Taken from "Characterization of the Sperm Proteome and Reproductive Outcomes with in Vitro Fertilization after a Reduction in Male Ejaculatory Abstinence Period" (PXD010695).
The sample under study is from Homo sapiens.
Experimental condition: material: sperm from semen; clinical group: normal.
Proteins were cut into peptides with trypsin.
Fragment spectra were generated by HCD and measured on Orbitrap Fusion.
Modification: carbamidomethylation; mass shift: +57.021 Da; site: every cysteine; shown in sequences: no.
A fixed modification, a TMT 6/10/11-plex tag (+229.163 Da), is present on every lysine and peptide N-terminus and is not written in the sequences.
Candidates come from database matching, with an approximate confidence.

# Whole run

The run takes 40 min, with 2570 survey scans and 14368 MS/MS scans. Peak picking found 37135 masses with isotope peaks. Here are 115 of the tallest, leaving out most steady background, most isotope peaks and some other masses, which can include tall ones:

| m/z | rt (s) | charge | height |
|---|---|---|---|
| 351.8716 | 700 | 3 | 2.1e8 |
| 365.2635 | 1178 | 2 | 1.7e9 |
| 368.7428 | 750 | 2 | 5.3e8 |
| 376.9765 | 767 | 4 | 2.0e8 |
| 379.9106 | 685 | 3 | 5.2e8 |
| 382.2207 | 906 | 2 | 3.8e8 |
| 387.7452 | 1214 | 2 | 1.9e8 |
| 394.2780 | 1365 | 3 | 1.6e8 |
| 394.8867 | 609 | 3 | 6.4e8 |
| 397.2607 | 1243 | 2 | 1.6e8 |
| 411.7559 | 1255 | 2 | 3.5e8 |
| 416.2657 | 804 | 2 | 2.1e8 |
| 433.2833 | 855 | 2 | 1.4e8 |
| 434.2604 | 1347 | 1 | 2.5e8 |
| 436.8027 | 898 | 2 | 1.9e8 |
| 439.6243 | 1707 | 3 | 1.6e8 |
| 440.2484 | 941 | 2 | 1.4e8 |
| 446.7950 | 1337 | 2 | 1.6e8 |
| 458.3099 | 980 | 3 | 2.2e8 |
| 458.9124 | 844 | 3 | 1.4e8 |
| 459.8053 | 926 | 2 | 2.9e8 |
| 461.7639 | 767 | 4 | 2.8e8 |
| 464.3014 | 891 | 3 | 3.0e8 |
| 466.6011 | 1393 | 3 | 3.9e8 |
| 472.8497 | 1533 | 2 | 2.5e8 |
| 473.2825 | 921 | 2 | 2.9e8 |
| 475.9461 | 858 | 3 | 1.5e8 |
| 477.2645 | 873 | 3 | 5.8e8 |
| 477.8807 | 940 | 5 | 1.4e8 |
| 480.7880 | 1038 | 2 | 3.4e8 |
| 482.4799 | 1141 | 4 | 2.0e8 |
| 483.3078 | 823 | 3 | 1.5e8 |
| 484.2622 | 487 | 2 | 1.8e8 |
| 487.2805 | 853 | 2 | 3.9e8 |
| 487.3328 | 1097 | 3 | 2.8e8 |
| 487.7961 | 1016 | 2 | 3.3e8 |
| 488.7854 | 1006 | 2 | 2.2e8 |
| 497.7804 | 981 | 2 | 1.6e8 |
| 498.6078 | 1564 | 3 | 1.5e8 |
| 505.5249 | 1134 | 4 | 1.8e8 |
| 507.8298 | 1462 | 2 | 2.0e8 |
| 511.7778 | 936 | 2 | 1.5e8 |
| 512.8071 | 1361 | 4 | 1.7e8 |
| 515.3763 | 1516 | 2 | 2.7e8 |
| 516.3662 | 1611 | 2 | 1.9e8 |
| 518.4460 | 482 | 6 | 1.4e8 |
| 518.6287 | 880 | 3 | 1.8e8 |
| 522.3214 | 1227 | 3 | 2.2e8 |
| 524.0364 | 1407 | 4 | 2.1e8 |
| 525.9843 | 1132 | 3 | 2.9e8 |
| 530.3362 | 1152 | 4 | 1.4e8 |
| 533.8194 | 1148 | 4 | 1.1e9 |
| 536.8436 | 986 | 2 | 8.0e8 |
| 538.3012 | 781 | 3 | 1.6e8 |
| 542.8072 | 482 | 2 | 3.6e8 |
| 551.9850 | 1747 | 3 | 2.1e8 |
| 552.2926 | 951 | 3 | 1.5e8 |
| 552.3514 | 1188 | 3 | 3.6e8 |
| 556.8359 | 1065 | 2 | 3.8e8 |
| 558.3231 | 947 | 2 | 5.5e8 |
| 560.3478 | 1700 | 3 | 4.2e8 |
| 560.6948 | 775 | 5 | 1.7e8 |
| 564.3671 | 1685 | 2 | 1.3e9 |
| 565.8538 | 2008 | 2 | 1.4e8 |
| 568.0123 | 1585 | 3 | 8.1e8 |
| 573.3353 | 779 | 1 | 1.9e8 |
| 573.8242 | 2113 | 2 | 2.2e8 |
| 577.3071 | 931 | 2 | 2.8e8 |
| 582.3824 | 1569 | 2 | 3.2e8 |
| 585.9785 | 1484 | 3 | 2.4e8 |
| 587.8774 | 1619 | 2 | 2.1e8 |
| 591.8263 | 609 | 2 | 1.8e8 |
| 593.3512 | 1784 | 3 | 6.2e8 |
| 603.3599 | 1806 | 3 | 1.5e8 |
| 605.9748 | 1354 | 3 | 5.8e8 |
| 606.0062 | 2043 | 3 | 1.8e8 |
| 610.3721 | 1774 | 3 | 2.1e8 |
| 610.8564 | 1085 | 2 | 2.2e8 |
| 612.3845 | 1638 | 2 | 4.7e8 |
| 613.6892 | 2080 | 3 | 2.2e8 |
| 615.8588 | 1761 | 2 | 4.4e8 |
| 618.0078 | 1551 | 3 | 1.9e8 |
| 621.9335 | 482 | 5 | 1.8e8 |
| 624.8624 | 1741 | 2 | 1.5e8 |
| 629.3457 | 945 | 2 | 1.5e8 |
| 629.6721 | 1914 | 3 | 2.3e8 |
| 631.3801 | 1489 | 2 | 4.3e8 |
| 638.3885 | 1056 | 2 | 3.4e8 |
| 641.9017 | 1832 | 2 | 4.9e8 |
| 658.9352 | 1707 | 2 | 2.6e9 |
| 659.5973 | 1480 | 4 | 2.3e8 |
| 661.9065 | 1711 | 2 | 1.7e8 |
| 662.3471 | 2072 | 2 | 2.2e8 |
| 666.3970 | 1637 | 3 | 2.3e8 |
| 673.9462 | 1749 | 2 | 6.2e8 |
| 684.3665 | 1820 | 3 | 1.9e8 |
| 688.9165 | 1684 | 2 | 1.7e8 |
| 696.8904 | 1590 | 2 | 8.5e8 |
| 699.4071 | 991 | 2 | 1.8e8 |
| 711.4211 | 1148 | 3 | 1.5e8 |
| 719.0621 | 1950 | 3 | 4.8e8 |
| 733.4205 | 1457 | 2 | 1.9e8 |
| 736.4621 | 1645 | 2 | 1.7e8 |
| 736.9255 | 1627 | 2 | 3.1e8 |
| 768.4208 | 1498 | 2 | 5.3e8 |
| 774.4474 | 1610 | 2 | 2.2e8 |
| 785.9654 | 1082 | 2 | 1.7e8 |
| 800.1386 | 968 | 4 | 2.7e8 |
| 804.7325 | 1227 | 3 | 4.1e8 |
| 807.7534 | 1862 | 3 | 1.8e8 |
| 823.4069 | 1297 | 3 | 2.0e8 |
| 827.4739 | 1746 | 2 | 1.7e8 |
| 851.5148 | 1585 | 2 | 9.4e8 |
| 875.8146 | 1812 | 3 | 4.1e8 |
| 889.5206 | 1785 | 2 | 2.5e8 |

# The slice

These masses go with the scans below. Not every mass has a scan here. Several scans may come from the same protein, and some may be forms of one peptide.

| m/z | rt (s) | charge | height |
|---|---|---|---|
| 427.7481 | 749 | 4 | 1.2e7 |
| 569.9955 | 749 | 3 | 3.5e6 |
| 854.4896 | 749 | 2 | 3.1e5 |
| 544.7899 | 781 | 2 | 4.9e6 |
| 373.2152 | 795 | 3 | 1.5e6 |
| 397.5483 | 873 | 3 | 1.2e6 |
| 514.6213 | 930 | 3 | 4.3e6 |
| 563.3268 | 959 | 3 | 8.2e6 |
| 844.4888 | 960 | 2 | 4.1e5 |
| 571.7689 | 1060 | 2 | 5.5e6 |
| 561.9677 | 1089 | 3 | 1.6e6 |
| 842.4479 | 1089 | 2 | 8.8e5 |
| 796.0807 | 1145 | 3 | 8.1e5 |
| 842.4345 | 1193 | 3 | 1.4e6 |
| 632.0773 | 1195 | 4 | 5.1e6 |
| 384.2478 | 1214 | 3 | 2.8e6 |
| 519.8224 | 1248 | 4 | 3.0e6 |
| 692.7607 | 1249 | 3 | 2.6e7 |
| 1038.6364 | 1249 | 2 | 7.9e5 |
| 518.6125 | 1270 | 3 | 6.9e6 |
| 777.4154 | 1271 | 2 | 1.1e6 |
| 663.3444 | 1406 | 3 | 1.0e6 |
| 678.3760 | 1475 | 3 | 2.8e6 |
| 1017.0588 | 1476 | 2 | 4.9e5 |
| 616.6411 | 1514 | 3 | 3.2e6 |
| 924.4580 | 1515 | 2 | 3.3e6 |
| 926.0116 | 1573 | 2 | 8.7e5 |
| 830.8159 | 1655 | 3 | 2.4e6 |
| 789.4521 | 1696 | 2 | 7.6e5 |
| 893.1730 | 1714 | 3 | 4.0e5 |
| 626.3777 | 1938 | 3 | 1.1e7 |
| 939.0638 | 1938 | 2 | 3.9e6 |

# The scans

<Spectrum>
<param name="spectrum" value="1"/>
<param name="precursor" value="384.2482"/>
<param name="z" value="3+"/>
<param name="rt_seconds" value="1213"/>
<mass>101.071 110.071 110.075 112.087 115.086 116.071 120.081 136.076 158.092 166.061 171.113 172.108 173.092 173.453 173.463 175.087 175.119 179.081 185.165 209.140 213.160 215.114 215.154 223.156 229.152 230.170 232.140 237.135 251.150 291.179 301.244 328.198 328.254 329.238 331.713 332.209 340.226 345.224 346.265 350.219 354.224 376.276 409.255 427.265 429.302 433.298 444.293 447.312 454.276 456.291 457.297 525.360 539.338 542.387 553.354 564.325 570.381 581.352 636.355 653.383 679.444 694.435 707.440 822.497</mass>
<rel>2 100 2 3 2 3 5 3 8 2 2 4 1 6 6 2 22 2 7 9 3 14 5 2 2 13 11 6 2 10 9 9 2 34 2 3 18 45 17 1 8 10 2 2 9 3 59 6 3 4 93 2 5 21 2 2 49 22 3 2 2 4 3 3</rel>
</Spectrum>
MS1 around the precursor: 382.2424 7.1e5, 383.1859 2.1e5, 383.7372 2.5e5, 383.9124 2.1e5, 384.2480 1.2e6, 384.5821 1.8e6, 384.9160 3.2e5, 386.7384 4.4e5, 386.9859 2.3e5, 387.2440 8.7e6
Annotation: 175.119: y1 +R, 232.140: y2 +G, 345.224: y3 +L, 444.293: y4 +V, 581.352: y5 +H, 291.179: y5²⁺, 694.435: y6 +L, 822.497: y7 +Q, 329.238: b1 +V, 457.297: b2 +Q, 570.381: b3 +L, 707.440: b4 +H, 354.224: b4²⁺, 158.092: y1-NH3, 215.114: y2-NH3, 328.198: y3-NH3, 427.265: y4-NH3, 564.325: y5-NH3, 553.354: b3-NH3, 301.244: a1, 429.302: a2, 542.387: a3, 679.444: a4, 171.113: LG internal, 185.165: VL-CO internal, 209.140: HV-CO internal, 213.160: VL internal, 223.156: LH-CO internal, 237.135: HV internal, 251.150: LH internal, 350.219: LHV internal, 101.071: imm. Q, 110.071: imm. H, 112.087: imm. R-NH3, 230.170: whole tag
Candidates, best first:
1) VQLHVLGR | very strong, 99%

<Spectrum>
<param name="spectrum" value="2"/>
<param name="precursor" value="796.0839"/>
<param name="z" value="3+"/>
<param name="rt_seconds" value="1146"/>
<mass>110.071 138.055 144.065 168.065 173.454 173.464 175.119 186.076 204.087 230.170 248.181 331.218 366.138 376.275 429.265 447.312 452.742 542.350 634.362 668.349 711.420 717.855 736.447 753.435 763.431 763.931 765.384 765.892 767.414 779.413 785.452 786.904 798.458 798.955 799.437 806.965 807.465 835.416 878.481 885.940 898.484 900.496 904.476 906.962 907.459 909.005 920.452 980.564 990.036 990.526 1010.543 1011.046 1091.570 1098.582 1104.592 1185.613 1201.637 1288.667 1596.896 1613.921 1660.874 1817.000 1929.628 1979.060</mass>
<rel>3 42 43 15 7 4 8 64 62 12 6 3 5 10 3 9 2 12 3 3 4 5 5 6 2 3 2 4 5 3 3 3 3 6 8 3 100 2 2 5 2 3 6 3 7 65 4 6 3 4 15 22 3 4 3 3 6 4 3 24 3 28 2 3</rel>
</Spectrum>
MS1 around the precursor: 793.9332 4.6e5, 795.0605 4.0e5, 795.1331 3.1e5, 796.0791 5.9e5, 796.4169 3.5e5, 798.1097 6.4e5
Annotation: 175.119: y1 +R, 668.349: y5, 767.414: y6 +V, 904.476: y7 +H, 452.742: y7²⁺, 1104.592: y9 +TV, 1201.637: y10 +P, 1288.667: y11 +S, 429.265: b2 +QA, 542.350: b3 +L, 799.437: b5 +PC, 1098.582: b8 +VAE, 1185.613: b9 +S, 110.071: imm. H, 230.170: whole tag
Candidates, best first:
1) QALPCVAESPTVHVEVHQR | strong, 90%

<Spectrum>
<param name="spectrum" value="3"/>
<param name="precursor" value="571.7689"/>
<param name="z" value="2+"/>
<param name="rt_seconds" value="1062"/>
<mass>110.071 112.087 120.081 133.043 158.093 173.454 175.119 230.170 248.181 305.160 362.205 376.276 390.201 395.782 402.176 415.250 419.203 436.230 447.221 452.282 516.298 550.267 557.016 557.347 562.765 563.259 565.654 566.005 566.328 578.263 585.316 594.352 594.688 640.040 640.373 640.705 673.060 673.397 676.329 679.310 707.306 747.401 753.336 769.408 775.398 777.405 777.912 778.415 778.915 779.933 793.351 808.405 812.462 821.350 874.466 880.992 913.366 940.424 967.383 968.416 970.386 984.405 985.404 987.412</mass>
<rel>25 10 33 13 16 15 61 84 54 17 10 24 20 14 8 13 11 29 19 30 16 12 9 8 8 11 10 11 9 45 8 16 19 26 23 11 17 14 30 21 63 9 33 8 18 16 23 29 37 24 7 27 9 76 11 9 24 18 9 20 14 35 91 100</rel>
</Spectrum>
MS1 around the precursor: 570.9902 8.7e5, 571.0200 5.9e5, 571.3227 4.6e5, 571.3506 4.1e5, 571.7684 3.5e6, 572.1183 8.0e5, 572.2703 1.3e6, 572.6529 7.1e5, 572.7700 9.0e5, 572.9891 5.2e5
Annotation: 175.119: y1 +R, 436.230: y3 +NF, 753.336: y6 +GME, 390.201: b1 +C, 447.221: b2 +G, 578.263: b3 +M, 707.306: b4 +E, 821.350: b5 +N, 968.416: b6 +F, 158.093: y1-NH3, 305.160: y2-NH3, 419.203: y3-NH3, 362.205: a1, 550.267: a3, 679.310: a4, 793.351: a5, 940.424: a6, 562.765: prec-H2O²⁺, 563.259: prec-NH3²⁺, 112.087: imm. R-NH3, 120.081: imm. F, 133.043: imm. C(cam), 230.170: whole tag
Candidates, best first:
1) CGMENFR | very strong, 99%

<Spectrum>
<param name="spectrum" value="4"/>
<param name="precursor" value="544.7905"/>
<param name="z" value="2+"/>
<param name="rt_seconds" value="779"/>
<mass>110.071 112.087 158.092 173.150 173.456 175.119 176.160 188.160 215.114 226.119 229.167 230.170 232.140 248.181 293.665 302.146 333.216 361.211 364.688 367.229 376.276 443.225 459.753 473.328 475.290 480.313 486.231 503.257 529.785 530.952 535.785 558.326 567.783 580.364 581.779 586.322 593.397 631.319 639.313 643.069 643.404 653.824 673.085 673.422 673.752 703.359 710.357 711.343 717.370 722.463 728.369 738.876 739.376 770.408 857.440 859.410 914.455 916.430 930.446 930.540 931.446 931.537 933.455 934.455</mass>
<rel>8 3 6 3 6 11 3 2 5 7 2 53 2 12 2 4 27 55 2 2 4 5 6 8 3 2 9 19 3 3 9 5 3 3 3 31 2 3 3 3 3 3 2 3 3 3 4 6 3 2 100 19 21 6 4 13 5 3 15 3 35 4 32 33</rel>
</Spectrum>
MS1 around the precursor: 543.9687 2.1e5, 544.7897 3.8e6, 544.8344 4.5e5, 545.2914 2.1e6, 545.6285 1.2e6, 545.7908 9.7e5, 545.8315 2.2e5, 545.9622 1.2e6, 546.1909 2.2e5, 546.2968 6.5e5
Annotation: 175.119: y1 +R, 232.140: y2 +G, 503.257: y5 +PSS, 631.319: y6 +Q, 728.369: y7 +P, 364.688: y7²⁺, 361.211: b1 +M, 586.322: b3 +PQ, 770.408: b5 +PS, 857.440: b6 +S, 914.455: b7 +G, 158.092: y1-NH3, 215.114: y2-NH3, 302.146: y3-NH3, 486.231: y5-NH3, 710.357: y7-H2O, 711.343: y7-NH3, 333.216: a1, 558.326: a3, 535.785: prec-H2O²⁺, 226.119: PQ internal, 112.087: imm. R-NH3, 230.170: whole tag
Candidates, best first:
1) MPQPSSGR | very strong, 99%

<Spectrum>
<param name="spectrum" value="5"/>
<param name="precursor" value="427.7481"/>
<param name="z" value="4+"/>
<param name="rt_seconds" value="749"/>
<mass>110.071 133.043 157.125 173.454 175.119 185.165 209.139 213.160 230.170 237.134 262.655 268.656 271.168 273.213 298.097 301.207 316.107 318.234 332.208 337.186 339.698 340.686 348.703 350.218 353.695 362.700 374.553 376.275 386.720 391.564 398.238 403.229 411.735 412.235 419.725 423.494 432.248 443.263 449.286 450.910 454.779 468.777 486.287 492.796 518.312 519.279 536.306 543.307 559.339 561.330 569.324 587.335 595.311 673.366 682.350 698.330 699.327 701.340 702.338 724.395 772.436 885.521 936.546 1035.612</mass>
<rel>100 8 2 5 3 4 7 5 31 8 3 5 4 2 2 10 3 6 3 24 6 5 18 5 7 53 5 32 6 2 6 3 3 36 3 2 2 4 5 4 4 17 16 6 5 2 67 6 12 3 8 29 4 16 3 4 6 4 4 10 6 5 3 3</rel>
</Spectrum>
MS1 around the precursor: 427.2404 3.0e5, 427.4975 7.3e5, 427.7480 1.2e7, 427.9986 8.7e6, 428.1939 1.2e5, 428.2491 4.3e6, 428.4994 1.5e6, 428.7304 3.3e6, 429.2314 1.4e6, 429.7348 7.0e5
Annotation: 376.275: y1 +K, 536.306: y2 +C, 268.656: y2²⁺, 673.366: y3 +H, 337.186: y3²⁺, 772.436: y4 +V, 386.720: y4²⁺, 885.521: y5 +L, 443.263: y5²⁺, 492.796: y6²⁺ +V, 561.330: y7²⁺ +H, 374.553: y7³⁺, 301.207: b1 +A, 486.287: b3 +QG, 587.335: b4 +T, 724.395: b5 +H, 362.700: b5²⁺, 412.235: b6²⁺ +V, 936.546: b7 +L, 468.777: b7²⁺, 1035.612: b8 +V, 518.312: b8²⁺, 391.564: b9³⁺ +H, 519.279: y2-NH3, 569.324: b4-H2O, 353.695: b5-H2O²⁺, 403.229: b6-H2O²⁺, 273.213: a1, 559.339: a4, 423.494: prec-NH3⁴⁺, 185.165: VL-CO internal, 209.139: HV-CO internal, 213.160: VL internal, 237.134: HV internal, 298.097: HC internal, 350.218: HVL internal, 449.286: HVLV internal, 110.071: imm. H, 133.043: imm. C(cam), 230.170: whole tag
Candidates, best first:
1) AQGTHVLVHCK | very strong, 99%

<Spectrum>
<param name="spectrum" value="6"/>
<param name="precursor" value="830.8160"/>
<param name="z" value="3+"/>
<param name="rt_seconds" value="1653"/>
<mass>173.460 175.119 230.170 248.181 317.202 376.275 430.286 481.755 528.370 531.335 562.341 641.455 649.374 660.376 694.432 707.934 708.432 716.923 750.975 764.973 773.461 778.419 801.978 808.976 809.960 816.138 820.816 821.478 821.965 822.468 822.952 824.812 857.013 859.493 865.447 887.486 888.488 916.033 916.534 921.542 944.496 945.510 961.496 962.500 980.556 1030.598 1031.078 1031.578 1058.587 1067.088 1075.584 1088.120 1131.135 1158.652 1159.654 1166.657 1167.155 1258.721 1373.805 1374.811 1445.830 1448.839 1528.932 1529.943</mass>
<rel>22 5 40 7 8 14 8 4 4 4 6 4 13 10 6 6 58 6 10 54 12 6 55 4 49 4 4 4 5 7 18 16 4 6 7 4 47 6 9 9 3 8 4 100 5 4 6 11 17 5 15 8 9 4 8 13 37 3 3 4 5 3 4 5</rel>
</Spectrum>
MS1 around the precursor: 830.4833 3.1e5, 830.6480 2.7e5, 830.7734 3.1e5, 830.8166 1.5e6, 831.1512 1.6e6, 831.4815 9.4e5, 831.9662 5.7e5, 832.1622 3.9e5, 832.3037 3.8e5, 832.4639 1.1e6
Annotation: 376.275: y1 +K, 562.341: y3 +GE, 649.374: y4 +S, 778.419: y5 +E, 865.447: y6 +S, 962.500: y7 +P, 481.755: y7²⁺, 1075.584: y8 +I, 716.923: y9²⁺ +K, 801.978: y11²⁺ +GL, 859.493: y12²⁺ +D, 916.033: y13²⁺ +L, 980.556: y14²⁺ +E, 1031.078: y15²⁺ +T, 317.202: b1 +S, 430.286: b2 +L, 531.335: b3 +T, 660.376: b4 +E, 773.461: b5 +L, 888.488: b6 +D, 945.510: b7 +G, 1058.587: b8 +L, 708.432: b9²⁺ +K, 1528.932: b10 +I, 764.973: b10²⁺, 857.013: b12²⁺ +PS, 921.542: b13²⁺ +E, 944.496: y7-H2O, 1030.598: a8, 824.812: prec-H2O³⁺, 528.370: GLK internal, 641.455: GLKI internal, 230.170: whole tag, 916.534: y13²⁺ isotope, 1031.578: y15²⁺ isotope, 1529.943: b10 isotope
Candidates, best first:
1) SLTELDGLKIPSESGEK | very strong, 99%

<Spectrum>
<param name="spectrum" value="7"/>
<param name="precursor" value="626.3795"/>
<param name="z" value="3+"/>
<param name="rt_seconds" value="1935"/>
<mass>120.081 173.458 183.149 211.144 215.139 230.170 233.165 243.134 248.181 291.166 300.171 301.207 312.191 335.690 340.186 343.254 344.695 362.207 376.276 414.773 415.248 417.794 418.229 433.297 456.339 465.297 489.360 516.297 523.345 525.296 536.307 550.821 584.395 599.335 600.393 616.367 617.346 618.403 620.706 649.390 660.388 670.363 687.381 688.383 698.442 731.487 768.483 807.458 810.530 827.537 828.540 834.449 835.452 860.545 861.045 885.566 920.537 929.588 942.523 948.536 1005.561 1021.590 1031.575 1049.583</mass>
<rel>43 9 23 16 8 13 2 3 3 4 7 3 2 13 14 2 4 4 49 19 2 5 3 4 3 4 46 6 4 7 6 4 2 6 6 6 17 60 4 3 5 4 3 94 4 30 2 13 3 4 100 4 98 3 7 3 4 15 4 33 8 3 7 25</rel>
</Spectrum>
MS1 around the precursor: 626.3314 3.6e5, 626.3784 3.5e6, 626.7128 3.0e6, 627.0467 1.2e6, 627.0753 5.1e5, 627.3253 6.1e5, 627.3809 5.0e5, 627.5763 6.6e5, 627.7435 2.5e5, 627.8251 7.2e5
Annotation: 376.276: y1 +K, 489.360: y2 +I, 618.403: y3 +E, 731.487: y4 +L, 828.540: y5 +P, 414.773: y5²⁺, 929.588: y6 +T, 465.297: y6²⁺, 301.207: b1 +A, 415.248: b2 +N, 516.297: b3 +T, 617.346: b4 +T, 688.383: b5 +A, 835.452: b6 +F, 948.536: b7 +L, 1049.583: b8 +T, 600.393: y3-H2O, 810.530: y5-H2O, 599.335: b4-H2O, 1031.575: b8-H2O, 660.388: a5, 807.458: a6, 920.537: a7, 1021.590: a8, 620.706: prec-NH3³⁺, 183.149: PL-CO internal, 211.144: PL internal, 215.139: LT internal, 243.134: LE internal, 312.191: LTP internal, 340.186: PLE internal, 362.207: FLT internal, 120.081: imm. F, 230.170: whole tag
Candidates, best first:
1) ANTTAFLTPLEIK | very strong, 99%

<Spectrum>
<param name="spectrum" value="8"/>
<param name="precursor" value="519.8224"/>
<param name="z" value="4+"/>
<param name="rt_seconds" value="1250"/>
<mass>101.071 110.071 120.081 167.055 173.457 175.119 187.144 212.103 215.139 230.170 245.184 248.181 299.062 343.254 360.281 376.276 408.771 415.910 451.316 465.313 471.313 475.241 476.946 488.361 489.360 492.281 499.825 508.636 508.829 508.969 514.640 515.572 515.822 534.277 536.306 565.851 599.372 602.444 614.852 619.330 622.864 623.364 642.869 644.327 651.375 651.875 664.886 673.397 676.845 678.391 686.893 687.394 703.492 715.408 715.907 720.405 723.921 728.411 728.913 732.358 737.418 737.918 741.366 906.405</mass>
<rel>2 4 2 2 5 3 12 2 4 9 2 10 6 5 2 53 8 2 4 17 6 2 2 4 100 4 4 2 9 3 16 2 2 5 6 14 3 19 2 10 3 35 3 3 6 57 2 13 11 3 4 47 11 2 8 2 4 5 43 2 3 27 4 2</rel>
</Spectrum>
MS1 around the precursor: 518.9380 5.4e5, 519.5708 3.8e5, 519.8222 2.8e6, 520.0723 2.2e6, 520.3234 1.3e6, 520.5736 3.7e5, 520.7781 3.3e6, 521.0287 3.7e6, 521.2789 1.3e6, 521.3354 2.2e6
Annotation: 376.276: y1 +K, 489.360: y2 +L, 245.184: y2²⁺, 602.444: y3 +I, 703.492: y4 +T, 408.771: b4²⁺, 465.313: b5²⁺ +I, 508.829: b6²⁺ +S, 565.851: b7²⁺ +N, 623.364: b8²⁺ +D, 651.875: b9²⁺ +G, 687.394: b10²⁺ +A, 737.918: b11²⁺ +T, 499.825: b6-H2O²⁺, 614.852: b8-NH3²⁺, 642.869: b9-H2O²⁺, 678.391: b10-H2O²⁺, 728.913: b11-H2O²⁺, 187.144: TI-CO internal, 215.139: TI internal, 230.170: whole tag
Candidates, best first:
1) GKATISNDGATILK | very strong, 99%

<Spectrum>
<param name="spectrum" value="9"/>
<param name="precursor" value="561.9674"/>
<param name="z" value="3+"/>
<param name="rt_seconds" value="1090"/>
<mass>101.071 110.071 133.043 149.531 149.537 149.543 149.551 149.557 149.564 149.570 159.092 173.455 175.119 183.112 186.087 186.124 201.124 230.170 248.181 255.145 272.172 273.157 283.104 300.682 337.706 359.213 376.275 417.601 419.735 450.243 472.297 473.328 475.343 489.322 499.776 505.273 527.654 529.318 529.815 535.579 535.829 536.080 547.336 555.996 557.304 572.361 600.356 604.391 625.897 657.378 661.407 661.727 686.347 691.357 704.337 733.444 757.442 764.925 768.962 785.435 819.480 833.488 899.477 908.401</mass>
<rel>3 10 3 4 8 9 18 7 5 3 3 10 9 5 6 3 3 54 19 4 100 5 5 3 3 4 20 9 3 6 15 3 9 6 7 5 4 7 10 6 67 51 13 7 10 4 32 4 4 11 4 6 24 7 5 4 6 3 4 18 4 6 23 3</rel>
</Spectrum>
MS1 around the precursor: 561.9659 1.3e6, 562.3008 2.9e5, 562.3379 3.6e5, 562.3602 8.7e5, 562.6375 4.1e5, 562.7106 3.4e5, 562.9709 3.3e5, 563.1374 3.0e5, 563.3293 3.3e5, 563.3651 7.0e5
Annotation: 175.119: y1 +R, 272.172: y2 +P, 557.304: y5 +AVD, 686.347: y6 +E, 359.213: b1 +E, 472.297: b2 +L, 600.356: b3 +Q, 657.378: b4 +G, 785.435: b5 +Q, 899.477: b6 +N, 255.145: y2-NH3, 572.361: a3, 757.442: a5, 101.071: imm. Q, 230.170: whole tag
Candidates, best first:
1) ELQGQNVEAVDPR | very strong, 99%

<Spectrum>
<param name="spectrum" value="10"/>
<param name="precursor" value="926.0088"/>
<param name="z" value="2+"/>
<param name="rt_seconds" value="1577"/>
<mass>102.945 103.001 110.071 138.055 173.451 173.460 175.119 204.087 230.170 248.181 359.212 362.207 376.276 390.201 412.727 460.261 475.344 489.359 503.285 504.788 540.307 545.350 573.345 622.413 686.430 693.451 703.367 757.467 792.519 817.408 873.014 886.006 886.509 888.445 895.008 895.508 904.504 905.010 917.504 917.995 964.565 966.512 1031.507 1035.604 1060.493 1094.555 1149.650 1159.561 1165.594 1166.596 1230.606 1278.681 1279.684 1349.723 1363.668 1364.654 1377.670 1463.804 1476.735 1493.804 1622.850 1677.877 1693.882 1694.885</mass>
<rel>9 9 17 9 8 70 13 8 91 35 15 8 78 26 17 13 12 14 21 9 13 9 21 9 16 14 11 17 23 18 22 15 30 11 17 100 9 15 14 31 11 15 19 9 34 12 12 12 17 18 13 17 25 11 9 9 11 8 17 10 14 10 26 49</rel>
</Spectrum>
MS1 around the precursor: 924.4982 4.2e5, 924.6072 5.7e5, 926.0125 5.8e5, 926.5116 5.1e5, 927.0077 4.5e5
Annotation: 376.276: y1 +K, 489.359: y2 +I, 1094.555: y7, 1165.594: y8 +A, 1278.681: y9 +L, 359.212: b1 +E, 460.261: b2 +T, 573.345: b3 +I, 686.430: b4 +L, 757.467: b5 +A, 886.509: b6 +E, 545.350: a3, 917.504: prec-NH3²⁺, 230.170: whole tag, 1166.596: y8 isotope, 1279.684: y9 isotope
Candidates, best first:
1) ETILAECQGMIK | very strong, 99%
Probably co-isolated: CLAENAGDVAFVK, charge 2, m/z 926.51; its peaks: 475.344: y2, 503.285: b2, 622.413: y3, 693.451: y4, 703.367: b4, 792.519: y5, 817.408: b5, 888.445: b6, 964.565: y7, 1035.604: y8, 1060.493: b8, 1149.650: y9, 1159.561: b9, 1230.606: b10, 1349.723: y11, 1377.670: b11, 1476.735: b12

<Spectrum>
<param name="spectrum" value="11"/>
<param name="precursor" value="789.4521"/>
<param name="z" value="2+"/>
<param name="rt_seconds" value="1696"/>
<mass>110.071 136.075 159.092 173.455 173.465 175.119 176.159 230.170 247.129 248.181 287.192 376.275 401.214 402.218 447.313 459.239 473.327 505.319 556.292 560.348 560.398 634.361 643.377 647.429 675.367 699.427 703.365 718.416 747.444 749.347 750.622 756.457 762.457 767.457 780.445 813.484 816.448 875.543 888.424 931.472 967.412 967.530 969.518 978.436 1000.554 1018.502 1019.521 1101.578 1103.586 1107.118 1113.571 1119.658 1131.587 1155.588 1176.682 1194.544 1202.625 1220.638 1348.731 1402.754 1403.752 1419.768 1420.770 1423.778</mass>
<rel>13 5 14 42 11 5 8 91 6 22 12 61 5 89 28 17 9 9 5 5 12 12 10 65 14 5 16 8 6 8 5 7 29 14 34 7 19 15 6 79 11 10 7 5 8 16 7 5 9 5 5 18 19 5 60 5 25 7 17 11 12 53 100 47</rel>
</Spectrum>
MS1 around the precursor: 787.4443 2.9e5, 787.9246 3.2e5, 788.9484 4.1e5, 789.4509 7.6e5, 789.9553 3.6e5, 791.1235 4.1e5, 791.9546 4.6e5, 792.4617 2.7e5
Annotation: 376.275: y1 +K, 447.313: y2 +A, 560.398: y3 +L, 647.429: y4 +S, 762.457: y5 +D, 875.543: y6 +L, 1119.658: y8 +PF, 1176.682: y9 +G, 287.192: b1 +G, 402.218: b2 +D, 459.239: b3 +G, 556.292: b4 +P, 703.365: b5 +F, 816.448: b6 +L, 931.472: b7 +D, 1018.502: b8 +S, 1131.587: b9 +L, 1202.625: b10 +A, 1113.571: b9-H2O, 675.367: a5, 1103.586: a9, 780.445: prec-H2O²⁺, 230.170: whole tag
Candidates, best first:
1) GDGPFLDSLAK | very strong, 99%

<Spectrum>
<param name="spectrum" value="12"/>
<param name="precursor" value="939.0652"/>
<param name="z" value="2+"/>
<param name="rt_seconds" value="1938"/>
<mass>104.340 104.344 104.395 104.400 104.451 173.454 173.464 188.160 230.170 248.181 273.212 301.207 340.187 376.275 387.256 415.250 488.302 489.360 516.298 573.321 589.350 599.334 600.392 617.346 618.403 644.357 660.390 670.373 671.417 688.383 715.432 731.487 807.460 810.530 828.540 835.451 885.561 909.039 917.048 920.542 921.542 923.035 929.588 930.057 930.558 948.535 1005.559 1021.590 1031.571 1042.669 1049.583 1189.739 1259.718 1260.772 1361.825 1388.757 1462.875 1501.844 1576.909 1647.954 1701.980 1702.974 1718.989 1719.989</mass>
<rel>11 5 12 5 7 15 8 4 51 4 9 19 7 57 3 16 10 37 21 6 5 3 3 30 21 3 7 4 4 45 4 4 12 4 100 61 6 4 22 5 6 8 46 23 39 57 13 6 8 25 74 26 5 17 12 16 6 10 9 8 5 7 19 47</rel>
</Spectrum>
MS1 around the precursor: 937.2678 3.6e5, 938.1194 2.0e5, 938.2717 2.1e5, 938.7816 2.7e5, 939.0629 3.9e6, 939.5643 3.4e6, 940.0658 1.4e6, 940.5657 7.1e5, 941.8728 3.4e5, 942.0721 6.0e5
Same neutral mass as scan 7, in a different charge state and at about the same time. Recurring here: scan 7's b7, b8, y1, y2, y3, y4, y5 and y6.
Annotation: 376.275: y1 +K, 489.360: y2 +I, 618.403: y3 +E, 731.487: y4 +L, 828.540: y5 +P, 929.588: y6 +T, 1042.669: y7 +L, 1189.739: y8 +F, 1260.772: y9 +A, 1361.825: y10 +T, 1462.875: y11 +T, 1576.909: y12 +N, 301.207: b1 +A, 415.250: b2 +N, 516.298: b3 +T, 617.346: b4 +T, 688.383: b5 +A, 835.451: b6 +F, 948.535: b7 +L, 1049.583: b8 +T, 1259.718: b10 +PL, 1388.757: b11 +E, 1501.844: b12 +I, 600.392: y3-H2O, 810.530: y5-H2O, 599.334: b4-H2O, 670.373: b5-H2O, 1031.571: b8-H2O, 273.212: a1, 387.256: a2, 488.302: a3, 589.350: a4, 660.390: a5, 807.460: a6, 920.542: a7, 1021.590: a8, 930.057: prec-H2O²⁺, 340.187: PLE internal, 230.170: whole tag, 930.558: prec-H2O²⁺ isotope
Candidates, best first:
1) ANTTAFLTPLEIK | very strong, 99%

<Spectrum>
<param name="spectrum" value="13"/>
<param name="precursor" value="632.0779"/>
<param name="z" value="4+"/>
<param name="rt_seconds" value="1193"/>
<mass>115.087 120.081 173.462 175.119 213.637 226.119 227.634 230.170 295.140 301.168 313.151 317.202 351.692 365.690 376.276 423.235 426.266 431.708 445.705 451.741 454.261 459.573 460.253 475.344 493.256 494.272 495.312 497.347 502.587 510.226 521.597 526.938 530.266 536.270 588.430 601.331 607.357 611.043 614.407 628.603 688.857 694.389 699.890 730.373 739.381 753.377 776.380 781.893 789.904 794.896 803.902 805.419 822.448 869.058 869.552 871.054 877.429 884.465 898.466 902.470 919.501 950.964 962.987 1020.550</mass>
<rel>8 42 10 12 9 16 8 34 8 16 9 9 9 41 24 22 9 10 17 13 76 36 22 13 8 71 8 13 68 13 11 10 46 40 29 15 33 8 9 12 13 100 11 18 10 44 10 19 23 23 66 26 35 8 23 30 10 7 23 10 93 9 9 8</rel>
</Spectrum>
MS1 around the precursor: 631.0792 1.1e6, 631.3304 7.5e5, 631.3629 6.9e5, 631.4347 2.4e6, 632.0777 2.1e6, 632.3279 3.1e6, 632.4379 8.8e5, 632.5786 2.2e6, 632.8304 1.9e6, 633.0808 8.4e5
Annotation: 175.119: y1 +R, 423.235: y3 +FT, 494.272: y4 +A, 607.357: y5 +L, 694.389: y6 +S, 822.448: y7 +Q, 919.501: y8 +P, 460.253: y8²⁺, 1020.550: y9 +T, 898.466: y13²⁺, 962.987: y14²⁺ +E, 317.202: b1 +S, 454.261: b2 +H, 227.634: b2²⁺, 601.331: b3 +F, 301.168: b3²⁺, 730.373: b4 +E, 365.690: b4²⁺, 445.705: b5²⁺ +C, 510.226: b6²⁺ +E, 688.857: b7²⁺ +K, 459.573: b7³⁺, 753.377: b8²⁺ +E, 502.587: b8³⁺, 803.902: b9²⁺ +T, 536.270: b9³⁺, 805.419: y7-NH3, 902.470: y8-NH3, 451.741: y8-NH3²⁺, 794.896: b9-H2O²⁺, 950.964: b12-H2O²⁺, 426.266: a2, 226.119: PQ internal, 295.140: PQS-H2O internal, 313.151: PQS internal, 776.380: ECEK internal, 120.081: imm. F, 230.170: whole tag
Candidates, best first:
1) SHFECEKETPQSLAFTR | very strong, 99%

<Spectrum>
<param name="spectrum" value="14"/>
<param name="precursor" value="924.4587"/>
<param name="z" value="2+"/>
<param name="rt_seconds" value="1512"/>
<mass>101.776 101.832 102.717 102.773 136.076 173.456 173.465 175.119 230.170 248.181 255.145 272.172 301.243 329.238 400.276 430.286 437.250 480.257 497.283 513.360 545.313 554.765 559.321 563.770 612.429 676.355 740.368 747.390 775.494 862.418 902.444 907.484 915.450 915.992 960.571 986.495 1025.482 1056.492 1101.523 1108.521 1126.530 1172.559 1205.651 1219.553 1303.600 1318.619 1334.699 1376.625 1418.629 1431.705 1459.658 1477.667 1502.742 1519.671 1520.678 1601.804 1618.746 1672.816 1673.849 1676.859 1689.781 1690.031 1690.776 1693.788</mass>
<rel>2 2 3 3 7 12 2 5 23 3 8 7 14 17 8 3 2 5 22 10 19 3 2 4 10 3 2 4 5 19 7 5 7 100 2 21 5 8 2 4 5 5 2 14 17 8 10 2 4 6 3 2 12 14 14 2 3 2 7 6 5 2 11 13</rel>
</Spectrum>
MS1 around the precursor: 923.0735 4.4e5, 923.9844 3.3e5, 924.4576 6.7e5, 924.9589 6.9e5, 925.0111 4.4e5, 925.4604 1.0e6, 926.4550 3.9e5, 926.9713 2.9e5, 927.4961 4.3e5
Annotation: 175.119: y1 +R, 272.172: y2 +P, 559.321: y5 +STV, 986.495: y8 +YTY, 1101.523: y9 +D, 1172.559: y10 +A, 1303.600: y11 +M, 1418.629: y12 +D, 1519.671: y13 +T, 329.238: b1 +V, 430.286: b2 +T, 545.313: b3 +D, 676.355: b4 +M, 747.390: b5 +A, 862.418: b6 +D, 1025.482: b7 +Y, 1126.530: b8 +T, 1376.625: b10 +YS, 1477.667: b11 +T, 255.145: y2-NH3, 1108.521: b8-H2O, 1459.658: b11-H2O, 301.243: a1, 915.450: prec-H2O²⁺, 136.076: imm. Y, 230.170: whole tag, 1520.678: y13 isotope
Candidates, best first:
1) VTDMADYTYSTVPR | very strong, 99%

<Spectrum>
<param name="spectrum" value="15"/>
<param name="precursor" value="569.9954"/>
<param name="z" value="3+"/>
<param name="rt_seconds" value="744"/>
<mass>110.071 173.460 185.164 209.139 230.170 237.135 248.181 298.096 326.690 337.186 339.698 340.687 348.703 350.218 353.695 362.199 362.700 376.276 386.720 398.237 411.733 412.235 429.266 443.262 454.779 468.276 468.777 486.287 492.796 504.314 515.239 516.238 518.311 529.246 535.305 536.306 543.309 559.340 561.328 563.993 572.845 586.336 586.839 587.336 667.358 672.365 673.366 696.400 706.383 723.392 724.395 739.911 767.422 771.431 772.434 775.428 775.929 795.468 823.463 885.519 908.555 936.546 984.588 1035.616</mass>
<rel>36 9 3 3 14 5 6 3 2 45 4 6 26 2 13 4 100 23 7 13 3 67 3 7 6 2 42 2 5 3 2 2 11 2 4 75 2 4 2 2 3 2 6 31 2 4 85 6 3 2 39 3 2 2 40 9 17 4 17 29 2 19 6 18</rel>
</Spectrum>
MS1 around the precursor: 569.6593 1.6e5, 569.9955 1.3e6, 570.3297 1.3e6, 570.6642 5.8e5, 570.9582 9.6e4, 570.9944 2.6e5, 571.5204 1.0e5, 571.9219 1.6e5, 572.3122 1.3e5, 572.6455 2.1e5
Same neutral mass as scan 5, at another charge and at about the same time. Recurring here: scan 5's y3, y3²⁺, y4, y4²⁺, y5, y5²⁺, y6²⁺ and y7²⁺.
Annotation: 376.276: y1 +K, 536.306: y2 +C, 673.366: y3 +H, 337.186: y3²⁺, 772.434: y4 +V, 386.720: y4²⁺, 885.519: y5 +L, 443.262: y5²⁺, 984.588: y6 +V, 492.796: y6²⁺, 561.328: y7²⁺ +H, 429.266: b2 +AQ, 486.287: b3 +G, 587.336: b4 +T, 724.395: b5 +H, 362.700: b5²⁺, 823.463: b6 +V, 412.235: b6²⁺, 936.546: b7 +L, 468.777: b7²⁺, 1035.616: b8 +V, 518.311: b8²⁺, 586.839: b9²⁺ +H, 468.276: b3-H2O, 706.383: b5-H2O, 353.695: b5-H2O²⁺, 559.340: a4, 696.400: a5, 795.468: a6, 908.555: a7, 563.993: prec-H2O³⁺, 209.139: HV-CO internal, 237.135: HV internal, 298.096: HC internal, 350.218: HVL internal, 110.071: imm. H, 230.170: whole tag
Candidates, best first:
1) AQGTHVLVHCK | very strong, 99%

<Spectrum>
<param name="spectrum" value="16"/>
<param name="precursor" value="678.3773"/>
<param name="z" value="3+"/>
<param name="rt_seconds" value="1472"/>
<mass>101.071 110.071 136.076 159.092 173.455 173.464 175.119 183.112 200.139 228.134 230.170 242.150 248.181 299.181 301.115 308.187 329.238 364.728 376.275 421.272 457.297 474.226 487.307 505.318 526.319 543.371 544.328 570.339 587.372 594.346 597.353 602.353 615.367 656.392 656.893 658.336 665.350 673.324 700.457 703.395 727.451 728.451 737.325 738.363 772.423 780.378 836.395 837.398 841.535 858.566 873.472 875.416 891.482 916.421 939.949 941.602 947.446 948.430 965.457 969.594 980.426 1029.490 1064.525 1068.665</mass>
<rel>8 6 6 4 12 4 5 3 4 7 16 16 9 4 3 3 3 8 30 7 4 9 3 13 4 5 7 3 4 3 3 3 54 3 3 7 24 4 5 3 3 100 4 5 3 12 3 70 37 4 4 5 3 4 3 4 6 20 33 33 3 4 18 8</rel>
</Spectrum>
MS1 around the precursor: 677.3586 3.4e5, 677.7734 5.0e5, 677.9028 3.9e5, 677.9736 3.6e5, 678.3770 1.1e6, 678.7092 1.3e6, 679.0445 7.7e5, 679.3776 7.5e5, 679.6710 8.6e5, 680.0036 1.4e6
Annotation: 376.275: y1 +K, 505.318: y2 +E, 665.350: y3 +C, 780.378: y4 +D, 837.398: y5 +G, 965.457: y6 +Q, 1064.525: y7 +V, 329.238: b1 +V, 457.297: b2 +Q, 544.328: b3 +S, 615.367: b4 +A, 728.451: b5 +I, 841.535: b6 +L, 969.594: b7 +Q, 1068.665: b8 +V, 487.307: y2-H2O, 947.446: y6-H2O, 948.430: y6-NH3, 474.226: y6-H2O²⁺, 526.319: b3-H2O, 597.353: b4-H2O, 587.372: a4, 700.457: a5, 941.602: a7, 200.139: QV-CO internal, 228.134: QV internal, 242.150: LQ internal, 301.115: QGD internal, 101.071: imm. Q, 230.170: whole tag
Candidates, best first:
1) VQSAILQVQGDCEK | very strong, 99%

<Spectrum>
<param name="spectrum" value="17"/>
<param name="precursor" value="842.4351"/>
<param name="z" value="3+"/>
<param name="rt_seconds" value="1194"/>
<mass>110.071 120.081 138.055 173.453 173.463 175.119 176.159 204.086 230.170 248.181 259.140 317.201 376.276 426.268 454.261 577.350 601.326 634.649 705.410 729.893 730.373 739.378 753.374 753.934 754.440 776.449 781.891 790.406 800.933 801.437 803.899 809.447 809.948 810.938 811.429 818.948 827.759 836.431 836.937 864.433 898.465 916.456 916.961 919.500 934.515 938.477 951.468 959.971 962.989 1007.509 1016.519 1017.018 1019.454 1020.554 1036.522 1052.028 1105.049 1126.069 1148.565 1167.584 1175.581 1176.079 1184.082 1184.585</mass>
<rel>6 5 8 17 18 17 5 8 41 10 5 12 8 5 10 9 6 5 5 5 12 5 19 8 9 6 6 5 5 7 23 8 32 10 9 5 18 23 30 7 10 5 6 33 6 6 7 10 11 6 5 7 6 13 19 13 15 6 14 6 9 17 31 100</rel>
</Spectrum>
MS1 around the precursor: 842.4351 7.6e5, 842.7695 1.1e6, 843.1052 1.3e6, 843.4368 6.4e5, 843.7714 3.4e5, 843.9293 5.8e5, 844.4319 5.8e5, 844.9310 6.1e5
The same neutral mass as scan 13, at another charge and at about the same time. The peaks in common include that scan's b4, b8²⁺, b9²⁺, y1, y8, y9, y13²⁺ and y14²⁺.
Annotation: 175.119: y1 +R, 919.500: y8, 1020.554: y9 +T, 753.934: y11²⁺ +KE, 898.465: y13²⁺ +CE, 962.989: y14²⁺ +E, 1036.522: y15²⁺ +F, 1105.049: y16²⁺ +H, 317.201: b1 +S, 454.261: b2 +H, 601.326: b3 +F, 730.373: b4 +E, 1019.454: b6 +CE, 753.374: b8²⁺ +KE, 803.899: b9²⁺ +T, 916.456: b11²⁺ +PQ, 959.971: b12²⁺ +S, 1016.519: b13²⁺ +L, 1052.028: b14²⁺ +A, 1176.079: b16²⁺ +FT, 259.140: y2-NH3, 809.447: y12-H2O²⁺, 809.948: y12-NH3²⁺, 951.468: b12-NH3²⁺, 1007.509: b13-H2O²⁺, 1167.584: b16-NH3²⁺, 426.268: a2, 836.431: prec-H2O³⁺, 110.071: imm. H, 120.081: imm. F, 230.170: whole tag, 754.440: y11²⁺ isotope, 916.961: b11²⁺ isotope, 1017.018: b13²⁺ isotope
Candidates, best first:
1) SHFECEKETPQSLAFTR | very strong, 99%

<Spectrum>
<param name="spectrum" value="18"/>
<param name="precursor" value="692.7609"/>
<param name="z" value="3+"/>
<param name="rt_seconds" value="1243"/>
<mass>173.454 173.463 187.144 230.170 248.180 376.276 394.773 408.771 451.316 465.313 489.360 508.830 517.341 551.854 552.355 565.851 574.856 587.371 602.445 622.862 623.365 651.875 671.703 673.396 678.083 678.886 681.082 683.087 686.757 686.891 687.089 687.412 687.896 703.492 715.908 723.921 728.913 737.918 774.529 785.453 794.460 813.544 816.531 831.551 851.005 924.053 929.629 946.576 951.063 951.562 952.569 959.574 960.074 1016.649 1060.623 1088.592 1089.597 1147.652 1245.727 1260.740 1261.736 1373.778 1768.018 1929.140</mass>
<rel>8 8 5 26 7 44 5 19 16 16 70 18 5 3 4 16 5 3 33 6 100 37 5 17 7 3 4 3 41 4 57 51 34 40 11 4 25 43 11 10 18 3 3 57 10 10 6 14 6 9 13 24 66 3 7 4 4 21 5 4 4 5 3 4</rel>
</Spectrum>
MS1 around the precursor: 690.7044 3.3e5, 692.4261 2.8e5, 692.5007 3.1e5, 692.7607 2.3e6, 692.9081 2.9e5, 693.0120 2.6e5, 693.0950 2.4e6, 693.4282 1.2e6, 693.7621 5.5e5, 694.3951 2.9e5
Same neutral mass as scan 8, in a different charge state and at about the same time. Shared peaks include that scan's b7²⁺, b8²⁺, b9²⁺, b11²⁺, y1, y2, y3 and y4.
Annotation: 376.276: y1 +K, 489.360: y2 +L, 602.445: y3 +I, 703.492: y4 +T, 774.529: y5 +A, 831.551: y6 +G, 946.576: y7 +D, 1060.623: y8 +N, 1147.652: y9 +S, 1260.740: y10 +I, 816.531: b4, 408.771: b4²⁺, 465.313: b5²⁺ +I, 1016.649: b6 +S, 508.830: b6²⁺, 565.851: b7²⁺ +N, 1245.727: b8 +D, 623.365: b8²⁺, 651.875: b9²⁺ +G, 1373.778: b10 +A, 737.918: b11²⁺ +T, 794.460: b12²⁺ +I, 851.005: b13²⁺ +L, 813.544: y6-H2O, 678.886: b10-NH3²⁺, 728.913: b11-H2O²⁺, 785.453: b12-H2O²⁺, 686.757: prec-H2O³⁺, 687.089: prec-NH3³⁺, 230.170: whole tag, 1261.736: y10 isotope
Candidates, best first:
1) GKATISNDGATILK | very strong, 99%

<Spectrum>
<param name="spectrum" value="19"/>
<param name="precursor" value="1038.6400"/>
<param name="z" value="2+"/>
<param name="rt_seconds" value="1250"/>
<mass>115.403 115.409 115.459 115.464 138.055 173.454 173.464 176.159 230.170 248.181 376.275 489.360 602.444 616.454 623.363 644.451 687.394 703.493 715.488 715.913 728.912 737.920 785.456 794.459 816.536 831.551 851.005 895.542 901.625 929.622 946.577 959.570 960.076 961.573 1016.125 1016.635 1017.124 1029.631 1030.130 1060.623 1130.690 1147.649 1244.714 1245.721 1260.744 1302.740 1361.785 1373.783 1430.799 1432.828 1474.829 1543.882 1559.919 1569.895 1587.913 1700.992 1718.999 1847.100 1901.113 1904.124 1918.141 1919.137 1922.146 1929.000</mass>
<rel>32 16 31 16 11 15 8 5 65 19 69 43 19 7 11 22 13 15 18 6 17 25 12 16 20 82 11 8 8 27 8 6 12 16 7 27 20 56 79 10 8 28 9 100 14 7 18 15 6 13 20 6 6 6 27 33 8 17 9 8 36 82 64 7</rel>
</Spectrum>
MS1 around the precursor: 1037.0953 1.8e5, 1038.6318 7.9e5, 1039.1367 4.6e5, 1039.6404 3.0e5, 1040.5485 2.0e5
The same neutral mass as scan 18, in a different charge state and at about the same time. Recurring here: scan 18's y2, y3, y4, y6, y7, y8, y9 and y10.
Annotation: 376.275: y1 +K, 489.360: y2 +L, 602.444: y3 +I, 703.493: y4 +T, 831.551: y6 +GA, 946.577: y7 +D, 1060.623: y8 +N, 1147.649: y9 +S, 1260.744: y10 +I, 1361.785: y11 +T, 1432.828: y12 +A, 895.542: y13²⁺ +K, 644.451: b2 +GK, 715.488: b3 +A, 816.536: b4 +T, 929.622: b5 +I, 1130.690: b7 +SN, 1245.721: b8 +D, 623.363: b8²⁺, 1302.740: b9 +G, 1373.783: b10 +A, 687.394: b10²⁺, 1474.829: b11 +T, 737.920: b11²⁺, 1587.913: b12 +I, 794.459: b12²⁺, 1700.992: b13 +L, 851.005: b13²⁺, 728.912: b11-H2O²⁺, 1569.895: b12-H2O, 785.456: b12-H2O²⁺, 616.454: a2, 901.625: a5, 1559.919: a12, 1029.631: prec-H2O²⁺, 1030.130: prec-NH3²⁺, 230.170: whole tag
Candidates, best first:
1) GKATISNDGATILK | very strong, 99%

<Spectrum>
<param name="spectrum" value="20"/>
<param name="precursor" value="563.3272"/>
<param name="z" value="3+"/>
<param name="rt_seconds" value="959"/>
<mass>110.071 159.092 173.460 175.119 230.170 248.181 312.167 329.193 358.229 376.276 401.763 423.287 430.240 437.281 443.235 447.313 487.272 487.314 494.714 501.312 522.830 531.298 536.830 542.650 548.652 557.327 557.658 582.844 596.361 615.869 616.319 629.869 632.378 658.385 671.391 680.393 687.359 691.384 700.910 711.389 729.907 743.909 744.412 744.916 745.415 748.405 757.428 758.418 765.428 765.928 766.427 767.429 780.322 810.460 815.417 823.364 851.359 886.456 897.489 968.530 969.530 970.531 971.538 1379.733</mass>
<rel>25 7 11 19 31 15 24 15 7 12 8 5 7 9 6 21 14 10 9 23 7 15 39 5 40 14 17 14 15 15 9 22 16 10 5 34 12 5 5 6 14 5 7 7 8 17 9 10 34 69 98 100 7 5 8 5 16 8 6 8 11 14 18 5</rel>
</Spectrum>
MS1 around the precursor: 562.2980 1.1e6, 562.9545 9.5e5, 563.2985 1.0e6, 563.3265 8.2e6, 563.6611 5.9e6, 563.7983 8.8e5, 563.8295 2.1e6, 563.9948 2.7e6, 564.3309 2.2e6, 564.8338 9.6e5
Annotation: 175.119: y1 +R, 329.193: y3 +PG, 430.240: y4 +T, 616.319: y5 +W, 687.359: y6 +A, 815.417: y7 +Q, 886.456: y8 +A, 401.763: b4²⁺, 437.281: b5²⁺ +A, 501.312: b6²⁺ +Q, 536.830: b7²⁺ +A, 629.869: b8²⁺ +W, 680.393: b9²⁺ +T, 757.428: b11²⁺ +PG, 312.167: y3-NH3, 671.391: b9-H2O²⁺, 557.327: prec-H2O³⁺, 159.092: imm. W, 230.170: whole tag, 557.658: prec-H2O³⁺ isotope
Candidates, best first:
1) GKGTAQAWTPGR | very strong, 99%

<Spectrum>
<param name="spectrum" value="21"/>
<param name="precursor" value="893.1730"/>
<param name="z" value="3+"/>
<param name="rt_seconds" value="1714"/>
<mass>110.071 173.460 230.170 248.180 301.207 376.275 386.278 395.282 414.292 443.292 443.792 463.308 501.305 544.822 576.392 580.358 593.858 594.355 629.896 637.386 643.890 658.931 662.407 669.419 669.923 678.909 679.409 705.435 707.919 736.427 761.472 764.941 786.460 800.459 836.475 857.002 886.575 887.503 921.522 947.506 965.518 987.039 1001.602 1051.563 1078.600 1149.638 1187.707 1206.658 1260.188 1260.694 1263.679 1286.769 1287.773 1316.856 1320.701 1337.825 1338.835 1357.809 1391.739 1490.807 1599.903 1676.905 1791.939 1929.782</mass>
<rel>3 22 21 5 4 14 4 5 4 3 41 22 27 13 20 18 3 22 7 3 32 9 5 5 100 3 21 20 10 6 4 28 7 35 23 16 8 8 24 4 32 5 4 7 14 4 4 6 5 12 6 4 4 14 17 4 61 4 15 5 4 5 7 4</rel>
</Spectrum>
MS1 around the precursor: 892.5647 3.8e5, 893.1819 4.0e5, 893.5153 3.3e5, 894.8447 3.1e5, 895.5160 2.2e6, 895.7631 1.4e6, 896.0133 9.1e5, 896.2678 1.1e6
Annotation: 376.275: y1 +K, 463.308: y2 +S, 576.392: y3 +L, 705.435: y4 +E, 836.475: y5 +M, 965.518: y6 +E, 1078.600: y7 +I, 1149.638: y8 +A, 1206.658: y9 +G, 1263.679: y10 +G, 1320.701: y11 +G, 1391.739: y12 +A, 1490.807: y13 +V, 1676.905: y15 +SV, 1791.939: y16 +D, 301.207: b1 +A, 414.292: b2 +I, 386.278: b3²⁺ +K, 886.575: b4 +N[Deamidated], 443.792: b4²⁺, 1001.602: b5 +D, 501.305: b5²⁺, 544.822: b6²⁺ +S, 1187.707: b7 +V, 594.355: b7²⁺, 1286.769: b8 +V, 643.890: b8²⁺, 1357.809: b9 +A, 679.409: b9²⁺, 707.919: b10²⁺ +G, 736.427: b11²⁺ +G, 764.941: b12²⁺ +G, 1599.903: b13 +A, 800.459: b13²⁺, 857.002: b14²⁺ +I, 921.522: b15²⁺ +E, 987.039: b16²⁺ +M, 1051.563: b17²⁺ +E, 947.506: y6-H2O, 887.503: prec-NH3³⁺, 230.170: whole tag, 1287.773: b8 isotope
Candidates, best first:
1) AIKN[Deamidated]DSVVAGGGAIEMELSK | very strong, 99%

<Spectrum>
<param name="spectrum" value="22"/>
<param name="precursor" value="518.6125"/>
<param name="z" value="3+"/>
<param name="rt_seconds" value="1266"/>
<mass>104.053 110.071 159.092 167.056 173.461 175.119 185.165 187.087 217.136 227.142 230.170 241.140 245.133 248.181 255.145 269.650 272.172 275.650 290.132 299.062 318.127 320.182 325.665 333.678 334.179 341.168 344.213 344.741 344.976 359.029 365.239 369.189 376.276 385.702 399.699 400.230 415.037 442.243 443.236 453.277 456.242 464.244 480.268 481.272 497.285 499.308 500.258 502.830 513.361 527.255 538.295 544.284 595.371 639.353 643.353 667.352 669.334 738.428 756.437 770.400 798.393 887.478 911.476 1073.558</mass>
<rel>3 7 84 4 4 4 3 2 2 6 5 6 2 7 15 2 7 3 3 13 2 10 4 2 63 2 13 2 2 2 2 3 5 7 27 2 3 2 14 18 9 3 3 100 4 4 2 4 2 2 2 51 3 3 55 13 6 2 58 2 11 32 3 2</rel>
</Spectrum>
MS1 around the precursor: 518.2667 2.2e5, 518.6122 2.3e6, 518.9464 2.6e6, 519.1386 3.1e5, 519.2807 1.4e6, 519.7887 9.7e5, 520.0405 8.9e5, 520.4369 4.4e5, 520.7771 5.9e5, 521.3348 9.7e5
Annotation: 175.119: y1 +R, 272.172: y2 +P, 443.236: y4 +GN, 544.284: y5 +T, 643.353: y6 +V, 756.437: y7 +L, 887.478: y8 +M, 1073.558: y9 +W, 344.213: b1 +N, 481.272: b2 +H, 241.140: b2²⁺, 667.352: b3 +W, 334.179: b3²⁺, 798.393: b4 +M, 399.699: b4²⁺, 911.476: b5 +L, 456.242: b5²⁺, 255.145: y2-NH3, 369.189: y3-NH3, 527.255: y5-NH3, 738.428: y7-H2O, 464.244: b2-NH3, 325.665: b3-NH3²⁺, 453.277: a2, 639.353: a3, 770.400: a4, 217.136: ML-CO internal, 245.133: ML internal, 290.132: WM-CO internal, 318.127: WM internal, 104.053: imm. M, 110.071: imm. H, 159.092: imm. W, 230.170: whole tag
Candidates, best first:
1) NHWMLVTGNPR | very strong, 99%

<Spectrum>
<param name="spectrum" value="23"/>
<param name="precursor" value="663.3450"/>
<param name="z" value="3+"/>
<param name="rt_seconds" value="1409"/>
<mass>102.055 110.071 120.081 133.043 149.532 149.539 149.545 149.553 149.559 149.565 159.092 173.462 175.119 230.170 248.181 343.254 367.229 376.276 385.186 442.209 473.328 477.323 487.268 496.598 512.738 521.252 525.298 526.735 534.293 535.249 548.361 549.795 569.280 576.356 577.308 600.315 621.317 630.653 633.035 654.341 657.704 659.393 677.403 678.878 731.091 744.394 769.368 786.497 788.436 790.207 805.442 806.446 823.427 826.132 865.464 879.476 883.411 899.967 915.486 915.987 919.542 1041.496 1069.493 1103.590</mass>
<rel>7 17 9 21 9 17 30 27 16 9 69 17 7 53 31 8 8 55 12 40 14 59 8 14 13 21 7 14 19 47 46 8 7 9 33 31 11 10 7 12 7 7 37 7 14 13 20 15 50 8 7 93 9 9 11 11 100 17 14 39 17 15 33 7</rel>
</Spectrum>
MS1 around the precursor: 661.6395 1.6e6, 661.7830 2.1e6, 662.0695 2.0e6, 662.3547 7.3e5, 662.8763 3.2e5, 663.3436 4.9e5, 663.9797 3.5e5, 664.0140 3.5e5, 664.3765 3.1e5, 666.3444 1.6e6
Annotation: 376.276: y1 +K, 477.323: y2 +T, 548.361: y3 +A, 677.403: y4 +E, 806.446: y5 +E, 367.229: b1 +H, 525.298: b3 +SA, 654.341: b4 +E, 769.368: b5 +N[Deamidated], 385.186: b5²⁺, 883.411: b6 +N, 442.209: b6²⁺, 1069.493: b7 +W, 535.249: b7²⁺, 659.393: y4-H2O, 788.436: y5-H2O, 526.735: b7-NH3²⁺, 1041.496: a7, 102.055: imm. E, 110.071: imm. H, 159.092: imm. W, 230.170: whole tag
Candidates, best first:
1) HSAEN[Deamidated]NWIEEATK | very strong, 98%

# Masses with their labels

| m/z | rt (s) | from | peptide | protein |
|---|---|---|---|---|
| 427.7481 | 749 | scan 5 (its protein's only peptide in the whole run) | AQGTHVLVHCK | SSH3 (rests on one peptide) |
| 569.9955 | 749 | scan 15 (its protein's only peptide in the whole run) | AQGTHVLVHCK | SSH3 (rests on one peptide) |
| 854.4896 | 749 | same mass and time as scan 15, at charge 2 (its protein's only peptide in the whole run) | AQGTHVLVHCK | SSH3 (rests on one peptide) |
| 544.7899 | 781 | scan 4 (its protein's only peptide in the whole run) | MPQPSSGR | NDUFV3 (or a close relative) (rests on one peptide) |
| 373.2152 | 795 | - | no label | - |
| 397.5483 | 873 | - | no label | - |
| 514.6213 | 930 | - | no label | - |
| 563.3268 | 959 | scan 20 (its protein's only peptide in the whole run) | GKGTAQAWTPGR | ODAD3 (rests on one peptide) |
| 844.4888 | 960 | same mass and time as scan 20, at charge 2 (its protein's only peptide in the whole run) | GKGTAQAWTPGR | ODAD3 (rests on one peptide) |
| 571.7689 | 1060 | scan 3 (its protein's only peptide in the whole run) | CGMENFR | UBE2L5 (rests on one peptide) |
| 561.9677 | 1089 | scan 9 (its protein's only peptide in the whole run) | ELQGQNVEAVDPR | ANKRD13A (rests on one peptide) |
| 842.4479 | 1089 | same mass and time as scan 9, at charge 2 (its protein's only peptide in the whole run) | ELQGQNVEAVDPR | ANKRD13A (rests on one peptide) |
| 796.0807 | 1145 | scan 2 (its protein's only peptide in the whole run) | QALPCVAESPTVHVEVHQR | TRIP13 (rests on one peptide) |
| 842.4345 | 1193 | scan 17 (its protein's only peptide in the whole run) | SHFECEKETPQSLAFTR | TJP2 (rests on one peptide) |
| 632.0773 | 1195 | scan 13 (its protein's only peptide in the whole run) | SHFECEKETPQSLAFTR | TJP2 (rests on one peptide) |
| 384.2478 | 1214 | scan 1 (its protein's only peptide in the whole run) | VQLHVLGR | SEMA3F (rests on one peptide) |
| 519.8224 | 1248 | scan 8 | GKATISNDGATILK | CCT7 |
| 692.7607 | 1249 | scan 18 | GKATISNDGATILK | CCT7 |
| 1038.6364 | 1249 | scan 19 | GKATISNDGATILK | CCT7 |
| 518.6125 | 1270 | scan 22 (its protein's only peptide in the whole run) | NHWMLVTGNPR | CFAP161 (rests on one peptide) |
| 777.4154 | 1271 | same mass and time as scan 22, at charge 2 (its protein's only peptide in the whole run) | NHWMLVTGNPR | CFAP161 (rests on one peptide) |
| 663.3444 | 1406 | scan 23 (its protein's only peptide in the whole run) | HSAEN[Deamidated]NWIEEATK | DNAL1 (rests on one peptide) |
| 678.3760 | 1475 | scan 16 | VQSAILQVQGDCEK | QRICH2 |
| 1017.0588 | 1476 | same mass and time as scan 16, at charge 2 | VQSAILQVQGDCEK | QRICH2 |
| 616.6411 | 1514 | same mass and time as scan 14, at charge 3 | VTDMADYTYSTVPR | QRICH2 |
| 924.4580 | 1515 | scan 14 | VTDMADYTYSTVPR | QRICH2 |
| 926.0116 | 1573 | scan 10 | ETILAECQGMIK | CUL5 |
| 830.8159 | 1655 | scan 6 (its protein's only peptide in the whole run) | SLTELDGLKIPSESGEK | OSBP2 (rests on one peptide) |
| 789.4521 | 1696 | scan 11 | GDGPFLDSLAK | ARPIN |
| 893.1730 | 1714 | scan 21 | AIKN[Deamidated]DSVVAGGGAIEMELSK | CCT7 |
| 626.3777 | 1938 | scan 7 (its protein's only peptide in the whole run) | ANTTAFLTPLEIK | CD2AP (rests on one peptide) |
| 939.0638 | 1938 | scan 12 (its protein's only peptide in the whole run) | ANTTAFLTPLEIK | CD2AP (rests on one peptide) |

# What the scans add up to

- Scans 8, 18, 19 and 21: 2 peptides of T-complex protein 1 subunit eta (CCT7, Q99832). These scans cover residues 54-67 and 399-418 of its 543 residues.
- Scans 14 and 16: 2 peptides of Glutamine-rich protein 2 (QRICH2, Q9H0J4). These scans cover residues 1263-1276 and 1541-1554 of its 1663 residues.